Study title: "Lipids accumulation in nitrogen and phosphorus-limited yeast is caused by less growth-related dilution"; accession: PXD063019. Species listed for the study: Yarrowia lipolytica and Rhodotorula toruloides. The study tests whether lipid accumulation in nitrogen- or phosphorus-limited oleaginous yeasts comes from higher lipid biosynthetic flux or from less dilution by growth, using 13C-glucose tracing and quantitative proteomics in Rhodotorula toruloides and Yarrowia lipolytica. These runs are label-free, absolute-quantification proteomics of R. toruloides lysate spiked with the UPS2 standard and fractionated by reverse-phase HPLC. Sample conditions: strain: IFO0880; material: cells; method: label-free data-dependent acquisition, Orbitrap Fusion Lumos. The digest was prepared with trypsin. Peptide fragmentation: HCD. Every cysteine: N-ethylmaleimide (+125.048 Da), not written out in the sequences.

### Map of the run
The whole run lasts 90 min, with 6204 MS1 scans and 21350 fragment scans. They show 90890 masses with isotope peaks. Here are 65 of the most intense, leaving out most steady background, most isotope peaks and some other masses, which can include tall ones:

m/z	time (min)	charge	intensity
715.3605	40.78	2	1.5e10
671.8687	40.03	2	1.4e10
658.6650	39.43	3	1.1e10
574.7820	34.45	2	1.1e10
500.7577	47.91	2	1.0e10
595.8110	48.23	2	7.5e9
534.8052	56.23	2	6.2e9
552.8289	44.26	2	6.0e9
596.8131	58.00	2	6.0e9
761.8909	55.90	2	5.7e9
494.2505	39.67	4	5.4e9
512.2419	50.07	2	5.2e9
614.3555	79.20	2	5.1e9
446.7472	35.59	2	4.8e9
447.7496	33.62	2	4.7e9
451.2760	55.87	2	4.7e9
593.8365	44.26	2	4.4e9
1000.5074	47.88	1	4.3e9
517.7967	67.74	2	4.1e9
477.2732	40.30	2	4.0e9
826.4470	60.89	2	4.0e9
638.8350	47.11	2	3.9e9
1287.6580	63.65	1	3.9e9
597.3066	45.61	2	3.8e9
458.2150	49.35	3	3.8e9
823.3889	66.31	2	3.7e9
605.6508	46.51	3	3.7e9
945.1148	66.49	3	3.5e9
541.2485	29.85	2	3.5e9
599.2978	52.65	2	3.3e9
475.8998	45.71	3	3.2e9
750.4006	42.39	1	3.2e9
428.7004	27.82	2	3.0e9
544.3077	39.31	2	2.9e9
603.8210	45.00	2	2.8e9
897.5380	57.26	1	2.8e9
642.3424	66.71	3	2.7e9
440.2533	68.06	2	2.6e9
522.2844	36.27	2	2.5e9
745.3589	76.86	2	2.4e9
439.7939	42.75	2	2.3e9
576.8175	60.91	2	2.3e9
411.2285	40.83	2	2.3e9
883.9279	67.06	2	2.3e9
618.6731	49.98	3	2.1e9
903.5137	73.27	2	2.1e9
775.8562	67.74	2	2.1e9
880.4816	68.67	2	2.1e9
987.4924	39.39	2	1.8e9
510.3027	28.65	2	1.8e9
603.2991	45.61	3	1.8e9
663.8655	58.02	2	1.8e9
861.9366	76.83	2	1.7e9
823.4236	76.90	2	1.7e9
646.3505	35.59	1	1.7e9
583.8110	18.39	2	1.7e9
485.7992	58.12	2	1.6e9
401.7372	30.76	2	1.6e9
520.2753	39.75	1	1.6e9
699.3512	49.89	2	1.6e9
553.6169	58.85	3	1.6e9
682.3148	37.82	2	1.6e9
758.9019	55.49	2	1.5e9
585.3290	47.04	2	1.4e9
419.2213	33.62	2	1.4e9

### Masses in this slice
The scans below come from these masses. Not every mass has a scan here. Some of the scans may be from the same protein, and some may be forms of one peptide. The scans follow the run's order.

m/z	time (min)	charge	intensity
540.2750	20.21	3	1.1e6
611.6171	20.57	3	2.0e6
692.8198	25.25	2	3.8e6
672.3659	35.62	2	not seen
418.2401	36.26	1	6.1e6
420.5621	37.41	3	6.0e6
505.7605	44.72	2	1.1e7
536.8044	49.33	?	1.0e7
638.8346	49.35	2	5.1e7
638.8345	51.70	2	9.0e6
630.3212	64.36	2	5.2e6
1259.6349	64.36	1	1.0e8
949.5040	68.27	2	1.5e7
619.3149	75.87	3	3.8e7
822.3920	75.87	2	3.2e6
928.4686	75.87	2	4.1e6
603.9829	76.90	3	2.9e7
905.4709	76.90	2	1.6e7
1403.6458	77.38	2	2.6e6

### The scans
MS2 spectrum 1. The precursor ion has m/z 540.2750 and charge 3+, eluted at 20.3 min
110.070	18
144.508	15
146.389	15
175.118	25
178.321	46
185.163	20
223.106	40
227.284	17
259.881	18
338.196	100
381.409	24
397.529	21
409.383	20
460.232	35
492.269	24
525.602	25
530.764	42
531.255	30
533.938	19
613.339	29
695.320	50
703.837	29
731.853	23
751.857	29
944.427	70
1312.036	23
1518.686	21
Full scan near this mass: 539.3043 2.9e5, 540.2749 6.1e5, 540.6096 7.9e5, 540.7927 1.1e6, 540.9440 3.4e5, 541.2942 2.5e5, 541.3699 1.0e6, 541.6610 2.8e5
What each peak is: none made
Likeliest peptide: no peptide assigned

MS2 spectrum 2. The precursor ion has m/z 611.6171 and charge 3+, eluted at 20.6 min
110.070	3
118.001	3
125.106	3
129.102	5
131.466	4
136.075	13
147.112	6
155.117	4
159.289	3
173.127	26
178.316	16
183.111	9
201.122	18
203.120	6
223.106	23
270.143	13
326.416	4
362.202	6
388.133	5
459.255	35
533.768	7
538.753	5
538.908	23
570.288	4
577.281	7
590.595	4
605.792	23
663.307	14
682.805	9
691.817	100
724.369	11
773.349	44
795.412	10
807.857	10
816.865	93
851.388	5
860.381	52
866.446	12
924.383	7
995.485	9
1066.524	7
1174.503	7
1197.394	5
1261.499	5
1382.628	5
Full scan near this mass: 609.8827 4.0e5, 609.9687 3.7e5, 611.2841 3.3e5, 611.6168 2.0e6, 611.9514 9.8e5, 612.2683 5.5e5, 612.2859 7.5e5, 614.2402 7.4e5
What each peak is: {"y1": 147.112, "y3": 362.202, "y4": 459.255, "y6": 724.369, "y7": 795.412, "y8": 866.446, "y9": 995.485, "y10": 1066.524, "y10++": 533.768, "y11++": 577.281, "y12++": 605.792, "y13++": 663.307, "y14": 1382.628, "y14++": 691.817, "y15++": 773.349, "y16++": 816.865, "y17++": 860.381, "b2": 201.122, "y1-H2O": 129.102, "y5-NH3": 570.288, "y14-H2O++": 682.805, "y16-H2O++": 807.857, "b2-H2O": 183.111, "b3-H2O": 270.143, "a2": 173.127, "imm. H": 110.070, "imm. Y": 136.075}
Likeliest peptide: LSSYGN(+0.98)GSAEAAHQPSQK (confidence 0.99)

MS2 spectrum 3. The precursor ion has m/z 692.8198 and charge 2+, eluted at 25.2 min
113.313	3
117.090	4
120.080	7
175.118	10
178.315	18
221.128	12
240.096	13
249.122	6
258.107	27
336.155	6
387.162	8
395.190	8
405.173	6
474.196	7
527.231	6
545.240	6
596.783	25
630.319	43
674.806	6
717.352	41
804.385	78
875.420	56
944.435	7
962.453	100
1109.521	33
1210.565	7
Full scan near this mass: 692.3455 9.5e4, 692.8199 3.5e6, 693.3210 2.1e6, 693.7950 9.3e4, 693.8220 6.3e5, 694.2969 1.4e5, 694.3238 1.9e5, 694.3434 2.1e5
What each peak is: {"y1": 175.118, "y5": 630.319, "y6": 717.352, "y7": 804.385, "y8": 875.420, "y9": 962.453, "y10": 1109.521, "y11": 1210.565, "y9-H2O": 944.435, "y11-H2O++": 596.783, "b3-H2O": 258.107, "b4-H2O": 405.173, "int. TF-CO": 221.128, "int. TF": 249.122, "int. STF": 336.155, "imm. F": 120.080}
Likeliest peptide: SSTFSASSPQTER (confidence 0.99)

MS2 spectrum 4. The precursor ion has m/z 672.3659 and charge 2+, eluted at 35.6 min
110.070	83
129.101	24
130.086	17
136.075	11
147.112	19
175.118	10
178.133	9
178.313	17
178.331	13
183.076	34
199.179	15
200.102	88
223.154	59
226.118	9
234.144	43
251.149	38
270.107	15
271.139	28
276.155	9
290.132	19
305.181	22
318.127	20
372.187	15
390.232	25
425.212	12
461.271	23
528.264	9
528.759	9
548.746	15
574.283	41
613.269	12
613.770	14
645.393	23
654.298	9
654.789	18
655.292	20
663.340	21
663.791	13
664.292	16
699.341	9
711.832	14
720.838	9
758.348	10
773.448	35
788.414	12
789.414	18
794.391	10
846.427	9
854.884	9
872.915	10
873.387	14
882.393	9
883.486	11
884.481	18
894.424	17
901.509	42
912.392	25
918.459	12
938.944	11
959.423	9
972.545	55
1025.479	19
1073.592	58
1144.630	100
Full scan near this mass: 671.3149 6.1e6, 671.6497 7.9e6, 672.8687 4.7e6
What each peak is: {"y1": 147.112, "y2": 234.144, "y4": 390.232, "y5": 461.271, "y7": 645.393, "y8": 773.448, "y9": 901.509, "y10": 972.545, "y11": 1073.592, "y12": 1144.630, "b2": 200.102, "b3": 271.139, "b4": 372.187, "b7": 699.341, "y1-H2O": 129.101, "y1-NH3": 130.086, "y9-NH3": 884.481, "b2-NH3": 183.076, "b5-H2O": 425.212}
Likeliest peptide: AQATAQQALAGVSK (confidence 0.99)

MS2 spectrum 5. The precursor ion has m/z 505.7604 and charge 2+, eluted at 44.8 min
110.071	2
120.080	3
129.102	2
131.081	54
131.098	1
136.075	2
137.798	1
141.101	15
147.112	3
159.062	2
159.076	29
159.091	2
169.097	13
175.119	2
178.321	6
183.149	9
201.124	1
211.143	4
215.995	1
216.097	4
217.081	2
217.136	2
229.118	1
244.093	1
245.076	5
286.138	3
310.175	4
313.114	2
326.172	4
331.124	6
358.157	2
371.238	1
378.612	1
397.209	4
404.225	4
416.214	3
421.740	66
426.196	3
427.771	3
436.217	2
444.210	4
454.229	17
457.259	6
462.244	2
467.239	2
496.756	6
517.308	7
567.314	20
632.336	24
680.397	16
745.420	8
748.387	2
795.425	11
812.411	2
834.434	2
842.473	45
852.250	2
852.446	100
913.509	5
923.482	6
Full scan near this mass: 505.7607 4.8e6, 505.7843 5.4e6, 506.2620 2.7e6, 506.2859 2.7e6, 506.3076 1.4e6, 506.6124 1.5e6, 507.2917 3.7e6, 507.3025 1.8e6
What each peak is: {"y1": 147.112, "y2": 310.175, "y3": 397.209, "y4": 454.229, "y5": 567.314, "y6": 680.397, "y7": 795.425, "y8": 852.446, "y9": 923.482, "y9++": 462.244, "b2": 159.076, "b3": 216.097, "b4": 331.124, "b5": 444.210, "y1-H2O": 129.102, "y4-H2O": 436.217, "y8-H2O": 834.434, "b4-H2O": 313.114, "b5-H2O": 426.196, "a2": 131.081, "a5": 416.214, "precursor-H2O++": 496.756, "int. N(+0.98)L-CO": 201.124, "int. N(+0.98)L": 229.118, "int. AGN(+0.98)": 244.093, "int. GN(+0.98)L": 286.138, "imm. Y": 136.075}
Likeliest peptide: SAGN(+0.98)LLGSYK (confidence 0.99)

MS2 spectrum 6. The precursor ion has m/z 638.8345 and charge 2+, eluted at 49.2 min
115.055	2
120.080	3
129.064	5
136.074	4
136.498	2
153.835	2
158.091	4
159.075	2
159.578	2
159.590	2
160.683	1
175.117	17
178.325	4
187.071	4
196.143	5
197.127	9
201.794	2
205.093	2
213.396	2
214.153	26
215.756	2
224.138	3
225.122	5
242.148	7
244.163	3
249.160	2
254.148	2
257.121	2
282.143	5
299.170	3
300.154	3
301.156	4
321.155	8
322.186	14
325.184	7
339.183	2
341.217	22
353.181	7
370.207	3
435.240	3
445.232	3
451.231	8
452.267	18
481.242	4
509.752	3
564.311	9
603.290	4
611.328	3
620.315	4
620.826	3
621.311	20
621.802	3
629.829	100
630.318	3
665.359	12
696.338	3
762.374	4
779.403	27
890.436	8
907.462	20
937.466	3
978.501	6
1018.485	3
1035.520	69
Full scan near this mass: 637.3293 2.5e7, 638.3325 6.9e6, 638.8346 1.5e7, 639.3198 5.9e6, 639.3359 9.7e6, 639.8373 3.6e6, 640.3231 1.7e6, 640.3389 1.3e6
What each peak is: {"y1": 175.117, "y2": 322.186, "y3": 451.231, "y4": 564.311, "y5": 665.359, "y6": 779.403, "y7": 907.462, "y8": 978.501, "y9": 1035.520, "b2": 242.148, "b3": 299.170, "b4": 370.207, "y1-NH3": 158.091, "y6-NH3": 762.374, "y7-NH3": 890.436, "y7-H2O++": 445.232, "y9-NH3": 1018.485, "y9-NH3++": 509.752, "b2-H2O": 224.138, "b2-NH3": 225.122, "b3-NH3": 282.143, "b4-NH3": 353.181, "b5-NH3": 481.242, "b9-H2O": 937.466, "a2": 214.153, "precursor-H2O++": 629.829, "precursor-NH3++": 630.318, "int. GA": 129.064, "int. GAQ": 257.121, "imm. F": 120.080}
Likeliest peptide: QIGAQNTLEFR (confidence 0.99)

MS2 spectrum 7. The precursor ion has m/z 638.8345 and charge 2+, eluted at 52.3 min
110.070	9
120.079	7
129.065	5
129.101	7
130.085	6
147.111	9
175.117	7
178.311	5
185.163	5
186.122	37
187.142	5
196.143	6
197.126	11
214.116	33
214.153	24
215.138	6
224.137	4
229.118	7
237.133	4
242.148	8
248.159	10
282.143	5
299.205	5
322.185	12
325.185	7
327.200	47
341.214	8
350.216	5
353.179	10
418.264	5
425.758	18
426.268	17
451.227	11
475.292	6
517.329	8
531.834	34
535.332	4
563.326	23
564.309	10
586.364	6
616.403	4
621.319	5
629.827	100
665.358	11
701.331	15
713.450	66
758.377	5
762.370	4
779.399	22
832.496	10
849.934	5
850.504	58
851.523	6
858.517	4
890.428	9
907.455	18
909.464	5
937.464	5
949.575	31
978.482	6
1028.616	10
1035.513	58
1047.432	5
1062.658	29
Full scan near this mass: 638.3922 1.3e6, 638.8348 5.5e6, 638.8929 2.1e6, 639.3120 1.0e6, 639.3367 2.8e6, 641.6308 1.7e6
The same precursor as scan 6, but 3 min later. Shared peaks include that scan's y1, y2, y3, y4, y5, y6, y7 and y9.
What each peak is: {"y1": 175.117, "y2": 322.185, "y3": 451.227, "y4": 564.309, "y5": 665.358, "y6": 779.399, "y7": 907.455, "y9": 1035.513, "b2": 242.148, "y6-NH3": 762.370, "y7-NH3": 890.428, "b2-H2O": 224.137, "b3-NH3": 282.143, "b4-NH3": 353.179, "b9-H2O": 937.464, "a2": 214.153, "precursor-H2O++": 629.827, "imm. F": 120.079}
Likeliest peptide: QIGAQNTLEFR (confidence 0.99)

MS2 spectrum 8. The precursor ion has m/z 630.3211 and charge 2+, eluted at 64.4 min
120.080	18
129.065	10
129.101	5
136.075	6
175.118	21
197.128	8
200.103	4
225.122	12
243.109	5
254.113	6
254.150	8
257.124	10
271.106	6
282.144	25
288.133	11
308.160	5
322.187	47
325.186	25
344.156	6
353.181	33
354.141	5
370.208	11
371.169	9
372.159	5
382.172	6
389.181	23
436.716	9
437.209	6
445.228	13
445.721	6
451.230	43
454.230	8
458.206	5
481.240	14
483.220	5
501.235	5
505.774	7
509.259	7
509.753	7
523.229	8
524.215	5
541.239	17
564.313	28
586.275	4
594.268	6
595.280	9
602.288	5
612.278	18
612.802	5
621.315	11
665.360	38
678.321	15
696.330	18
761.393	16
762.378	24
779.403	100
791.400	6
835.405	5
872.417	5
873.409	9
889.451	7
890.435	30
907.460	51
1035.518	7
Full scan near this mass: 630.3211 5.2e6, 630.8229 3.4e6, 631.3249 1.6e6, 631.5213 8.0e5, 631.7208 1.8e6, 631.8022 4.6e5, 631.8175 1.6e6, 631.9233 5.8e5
Relative to scan 6, the neutral mass is about 17.03 Da lighter. Recurring here: scan 6's y1, y2, y3, y4, y5, y6, y7 and y9. Shifted by that mass: scan 6's b2 to 225.122, b3 to 282.144, b4 to 353.181.
What each peak is: {"y1": 175.118, "y2": 322.187, "y3": 451.230, "y4": 564.313, "y5": 665.360, "y6": 779.403, "y7": 907.460, "y7++": 454.230, "y9": 1035.518, "b2": 225.122, "b3": 282.144, "b4": 353.181, "b5": 481.240, "b6": 595.280, "b7": 696.330, "y6-H2O": 761.393, "y6-NH3": 762.378, "y7-H2O": 889.451, "y7-NH3": 890.435, "y7-H2O++": 445.228, "y7-NH3++": 445.721, "y9-H2O++": 509.259, "y9-NH3++": 509.753, "b7-H2O": 678.321, "b8-H2O": 791.400, "a2": 197.128, "a3": 254.150, "a4": 325.186, "precursor-H2O++": 621.315, "int. GA": 129.065, "int. AQ": 200.103, "int. QN": 243.109, "int. GAQ": 257.124, "int. QNT": 344.156, "int. IGAQ": 370.208, "int. GAQN": 371.169, "imm. F": 120.080}
Likeliest peptide: (-17.03)-QIGAQNTLEFR (confidence 0.99)

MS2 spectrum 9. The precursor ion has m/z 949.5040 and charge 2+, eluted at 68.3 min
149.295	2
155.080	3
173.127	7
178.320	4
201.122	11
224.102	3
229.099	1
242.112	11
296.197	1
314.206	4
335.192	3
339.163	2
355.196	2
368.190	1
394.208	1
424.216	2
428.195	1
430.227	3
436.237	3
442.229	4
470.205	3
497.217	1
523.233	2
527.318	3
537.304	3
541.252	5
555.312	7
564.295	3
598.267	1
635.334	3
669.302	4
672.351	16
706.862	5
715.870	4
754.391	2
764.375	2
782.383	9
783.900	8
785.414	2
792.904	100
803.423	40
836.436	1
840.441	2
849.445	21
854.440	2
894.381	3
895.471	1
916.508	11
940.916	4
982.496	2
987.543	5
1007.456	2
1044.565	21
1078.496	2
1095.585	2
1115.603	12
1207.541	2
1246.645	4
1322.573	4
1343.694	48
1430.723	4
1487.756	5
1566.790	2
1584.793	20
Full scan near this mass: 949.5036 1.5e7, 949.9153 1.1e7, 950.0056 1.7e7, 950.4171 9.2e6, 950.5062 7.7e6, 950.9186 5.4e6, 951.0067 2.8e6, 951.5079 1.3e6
What each peak is: {"y3": 335.192, "y4": 436.237, "y5": 564.295, "y6": 635.334, "y8": 803.423, "y9": 916.508, "y10": 987.543, "y11": 1044.565, "y12": 1115.603, "y13": 1246.645, "y14": 1343.694, "y14++": 672.351, "y15": 1430.723, "y15++": 715.870, "y16": 1487.756, "y17": 1584.793, "y17++": 792.904, "y18++": 849.445, "b2": 201.122, "b3": 314.206, "b6": 555.312, "b9": 854.440, "b11": 982.496, "b12": 1095.585, "y8-H2O": 785.414, "y15-H2O++": 706.862, "y17-H2O": 1566.790, "y17-H2O++": 783.900, "y18-H2O++": 840.441, "b3-H2O": 296.197, "b6-H2O": 537.304, "b9-H2O": 836.436, "a2": 173.127, "a6": 527.318, "int. PG": 155.080, "int. PGS-H2O": 224.102, "int. PM": 229.099, "int. PGS": 242.112, "int. PGSP": 339.163, "int. LPGS": 355.196, "int. PAAQ": 368.190, "int. PMAGA": 428.195, "int. PGSPM": 470.205}
Likeliest peptide: SLLPGSPMAGALPAAQTSTK (confidence 0.99)
Looks chimeric with: QFDSVDEAISDDFPDAK [z=2] - y4 430.227, y8 894.381, y10 1078.496, y11 1207.541, y12 1322.573

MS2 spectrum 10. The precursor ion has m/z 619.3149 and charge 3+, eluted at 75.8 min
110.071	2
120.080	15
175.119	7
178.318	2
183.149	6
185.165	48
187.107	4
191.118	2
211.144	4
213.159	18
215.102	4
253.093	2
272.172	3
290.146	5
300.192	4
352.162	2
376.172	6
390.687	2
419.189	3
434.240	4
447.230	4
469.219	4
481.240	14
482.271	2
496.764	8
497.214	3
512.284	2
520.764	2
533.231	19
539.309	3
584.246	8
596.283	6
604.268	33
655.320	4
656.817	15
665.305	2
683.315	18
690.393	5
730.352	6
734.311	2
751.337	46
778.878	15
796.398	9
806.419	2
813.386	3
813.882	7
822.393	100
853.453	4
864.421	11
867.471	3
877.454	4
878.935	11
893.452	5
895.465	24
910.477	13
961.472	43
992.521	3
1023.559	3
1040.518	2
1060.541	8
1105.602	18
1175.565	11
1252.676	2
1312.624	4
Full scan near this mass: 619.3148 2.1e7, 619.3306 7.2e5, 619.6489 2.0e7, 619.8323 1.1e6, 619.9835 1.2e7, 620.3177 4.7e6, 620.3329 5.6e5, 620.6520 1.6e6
What each peak is: {"y1": 175.119, "y2": 290.146, "y3": 419.189, "y4": 533.231, "y5": 604.268, "y6": 751.337, "y6++": 376.172, "y7": 864.421, "y8": 961.472, "y8++": 481.240, "y9": 1060.541, "y10": 1175.565, "y11": 1312.624, "y11++": 656.817, "y12++": 730.352, "y13++": 778.878, "y14++": 822.393, "y15++": 878.935, "b2": 213.159, "b3": 300.192, "b7": 796.398, "b8": 895.465, "b9": 992.521, "b9++": 496.764, "b10": 1105.602, "b11": 1252.676, "y6-NH3": 734.311, "y14-H2O++": 813.386, "y14-NH3++": 813.882, "b8-H2O": 877.454, "a2": 185.165, "a8": 867.471, "int. PL-CO": 183.149, "int. PL": 211.144, "int. HD": 253.093, "int. HDV": 352.162, "int. SPFH": 469.219, "int. PFHD": 497.214, "int. PFHDV": 596.283, "imm. H": 110.071, "imm. F": 120.080}
Likeliest peptide: VISPFHDVPLFANEDR (confidence 0.95) / IVSPFHDVPLFANEDR (confidence 0.05)
More than one sequence is compatible with the scan.
Looks chimeric with: DVIGYASFIPR [z=2] - b2 215.102, y2 272.172, y6 690.393, y7 853.453, y8 910.477, y9 1023.559

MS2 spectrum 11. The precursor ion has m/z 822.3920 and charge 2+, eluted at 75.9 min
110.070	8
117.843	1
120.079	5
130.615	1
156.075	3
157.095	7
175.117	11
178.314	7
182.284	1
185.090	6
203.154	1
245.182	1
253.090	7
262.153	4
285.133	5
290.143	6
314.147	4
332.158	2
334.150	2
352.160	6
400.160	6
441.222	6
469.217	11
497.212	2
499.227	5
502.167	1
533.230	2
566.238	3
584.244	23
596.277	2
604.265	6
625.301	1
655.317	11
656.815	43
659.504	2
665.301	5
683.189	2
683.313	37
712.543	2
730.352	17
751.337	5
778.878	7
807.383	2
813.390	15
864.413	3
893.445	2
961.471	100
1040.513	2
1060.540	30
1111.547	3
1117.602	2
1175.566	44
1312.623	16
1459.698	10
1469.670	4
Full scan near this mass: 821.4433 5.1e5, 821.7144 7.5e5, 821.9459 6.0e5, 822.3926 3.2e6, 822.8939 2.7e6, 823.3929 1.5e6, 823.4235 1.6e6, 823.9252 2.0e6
Against scan 10, this peptide measures about 212.15 Da lighter. The two peak together, so the shorter may have broken off the longer in the ion source. Recurring here: scan 10's y7, y8, y9, y10, y11, y11++, y12++ and y13++. Moved by the same mass: scan 10's b7 to 584.244 (b5 here), b8 to 683.313 (b6 here), b10 to 893.445 (b8 here), b11 to 1040.513 (b9 here).
What each peak is: {"y1": 175.117, "y2": 290.143, "y4": 533.230, "y5": 604.265, "y6": 751.337, "y7": 864.413, "y8": 961.471, "y9": 1060.540, "y10": 1175.566, "y11": 1312.623, "y11++": 656.815, "y12": 1459.698, "y12++": 730.352, "y13++": 778.878, "b2": 185.090, "b3": 332.158, "b4": 469.217, "b5": 584.244, "b6": 683.313, "b8": 893.445, "b9": 1040.513, "b10": 1111.547, "b13": 1469.670, "b3-H2O": 314.147, "b5-H2O": 566.238, "b6-H2O": 665.301, "a2": 157.095, "a4": 441.222, "a6": 655.317, "precursor-H2O++": 813.390, "int. HD": 253.090, "int. FH": 285.133, "int. HDV": 352.160, "int. FHD": 400.160, "int. PFHD": 497.212, "int. FHDV": 499.227, "int. PFHDV": 596.277, "imm. H": 110.070, "imm. F": 120.079}
Likeliest peptide: SPFHDVPLFANEDR (confidence 0.99)

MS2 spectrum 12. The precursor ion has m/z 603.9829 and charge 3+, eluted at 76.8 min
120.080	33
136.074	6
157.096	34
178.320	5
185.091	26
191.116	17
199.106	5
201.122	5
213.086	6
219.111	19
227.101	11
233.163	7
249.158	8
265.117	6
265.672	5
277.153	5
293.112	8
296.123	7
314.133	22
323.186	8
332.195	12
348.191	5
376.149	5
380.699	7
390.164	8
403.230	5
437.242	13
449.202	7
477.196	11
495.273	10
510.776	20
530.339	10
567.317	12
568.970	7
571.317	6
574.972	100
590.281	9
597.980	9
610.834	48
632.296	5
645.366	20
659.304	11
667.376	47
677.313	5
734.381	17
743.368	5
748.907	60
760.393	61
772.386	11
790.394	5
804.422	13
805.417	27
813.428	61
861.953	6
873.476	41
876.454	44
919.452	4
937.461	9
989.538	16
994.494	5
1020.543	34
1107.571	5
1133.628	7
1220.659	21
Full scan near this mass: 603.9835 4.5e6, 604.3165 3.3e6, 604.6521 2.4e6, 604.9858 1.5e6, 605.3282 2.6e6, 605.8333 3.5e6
What each peak is: {"y4": 530.339, "y4++": 265.672, "y5": 645.366, "y5++": 323.186, "y6": 760.393, "y6++": 380.699, "y7": 873.476, "y7++": 437.242, "y8": 1020.543, "y8++": 510.776, "y9": 1133.628, "y9++": 567.317, "y10": 1220.659, "y10++": 610.834, "y11++": 667.376, "y12++": 748.907, "y13++": 813.428, "y14++": 861.953, "y14+++": 574.972, "b2": 185.091, "b3": 314.133, "b4": 477.196, "b5": 590.281, "b6": 677.313, "b7": 790.394, "b8": 937.461, "y6-NH3": 743.368, "y13-H2O++": 804.422, "b3-H2O": 296.123, "b6-H2O": 659.304, "b7-H2O": 772.386, "b8-H2O": 919.452, "a2": 157.096, "a4": 449.202, "precursor-H2O+++": 597.980, "int. PE-CO": 199.106, "int. IS": 201.122, "int. PE": 227.101, "int. YI-CO": 249.158, "int. EY-CO": 265.117, "int. YI": 277.153, "int. EY": 293.112, "int. SLF": 348.191, "int. PEY": 390.164, "imm. F": 120.080, "imm. Y": 136.074}
Likeliest peptide: SPEYISLFIDDNLRK (confidence 0.99)

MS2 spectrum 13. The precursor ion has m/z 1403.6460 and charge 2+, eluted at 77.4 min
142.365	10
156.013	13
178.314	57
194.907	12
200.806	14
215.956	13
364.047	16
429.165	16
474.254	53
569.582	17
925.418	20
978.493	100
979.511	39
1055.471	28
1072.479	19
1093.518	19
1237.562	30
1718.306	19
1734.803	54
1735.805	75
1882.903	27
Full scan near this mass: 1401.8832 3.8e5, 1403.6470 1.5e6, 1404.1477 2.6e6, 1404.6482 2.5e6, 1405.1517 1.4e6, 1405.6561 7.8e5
What each peak is: {"y4": 474.254, "y9": 978.493, "y10": 1093.518, "y15": 1734.803, "b8": 925.418, "b9": 1072.479, "b9-NH3": 1055.471, "y15 iso1": 1735.805}
Likeliest peptide: GYIWNYGAFPQTWEDPAAQHPETK (confidence 0.60)

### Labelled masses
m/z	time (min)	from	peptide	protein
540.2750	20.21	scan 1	unknown	-
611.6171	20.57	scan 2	LSSYGN(+0.98)GSAEAAHQPSQK	dual-specificity kinase (A0A0K3C8J3)
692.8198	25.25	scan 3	SSTFSASSPQTER	dual-specificity kinase (A0A0K3C8J3)
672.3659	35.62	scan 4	AQATAQQALAGVSK	F-type H+-transporting ATPase subunit g (A0A0K3C563)
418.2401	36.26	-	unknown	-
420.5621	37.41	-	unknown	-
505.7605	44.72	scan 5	SAGN(+0.98)LLGSYK	F-type H+-transporting ATPase subunit g (A0A0K3C563)
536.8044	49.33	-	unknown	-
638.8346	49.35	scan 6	QIGAQNTLEFR	Inorganic pyrophosphatase (A0A2T0A5B7)
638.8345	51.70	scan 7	QIGAQNTLEFR	Inorganic pyrophosphatase (A0A2T0A5B7)
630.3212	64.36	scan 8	(-17.03)-QIGAQNTLEFR	Inorganic pyrophosphatase (A0A2T0A5B7)
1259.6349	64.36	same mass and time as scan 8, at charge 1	(-17.03)-QIGAQNTLEFR	Inorganic pyrophosphatase (A0A2T0A5B7)
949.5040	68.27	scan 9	SLLPGSPMAGALPAAQTSTK	dual-specificity kinase (A0A0K3C8J3)
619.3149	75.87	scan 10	VISPFHDVPLFANEDR	Inorganic pyrophosphatase (A0A2T0A5B7)
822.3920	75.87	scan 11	SPFHDVPLFANEDR	Inorganic pyrophosphatase (A0A2T0A5B7)
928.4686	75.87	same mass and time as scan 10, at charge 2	VISPFHDVPLFANEDR	Inorganic pyrophosphatase (A0A2T0A5B7)
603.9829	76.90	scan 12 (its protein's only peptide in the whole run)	SPEYISLFIDDNLRK	RHTO0S03e00342g1_1 (A0A061AJU4) (rests on one peptide)
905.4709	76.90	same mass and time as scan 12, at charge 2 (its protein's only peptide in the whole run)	SPEYISLFIDDNLRK	RHTO0S03e00342g1_1 (A0A061AJU4) (rests on one peptide)
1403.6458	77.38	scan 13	GYIWNYGAFPQTWEDPAAQHPETK (uncertain)	Inorganic pyrophosphatase (A0A2T0A5B7), if the peptide is right

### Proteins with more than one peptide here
- Scans 2, 3 and 9: 3 peptides of dual-specificity kinase (FGENESH: predicted gene_1.651, A0A0K3C8J3). These scans cover residues 86-105, 109-121 and 1467-1484 of its 2189 residues.
- Scans 4 and 5: 2 peptides of F-type H+-transporting ATPase subunit g (FGENESH: predicted gene_1.635, A0A0K3C563). These scans cover residues 37-60 of its 165 residues.
- Scans 6, 7, 8, 10 and 11: 3 peptides of Inorganic pyrophosphatase (AAT19DRAFT_15879, A0A2T0A5B7). These scans cover residues 7-17 and 26-41 of its 286 residues. Scan 13 may belong here too.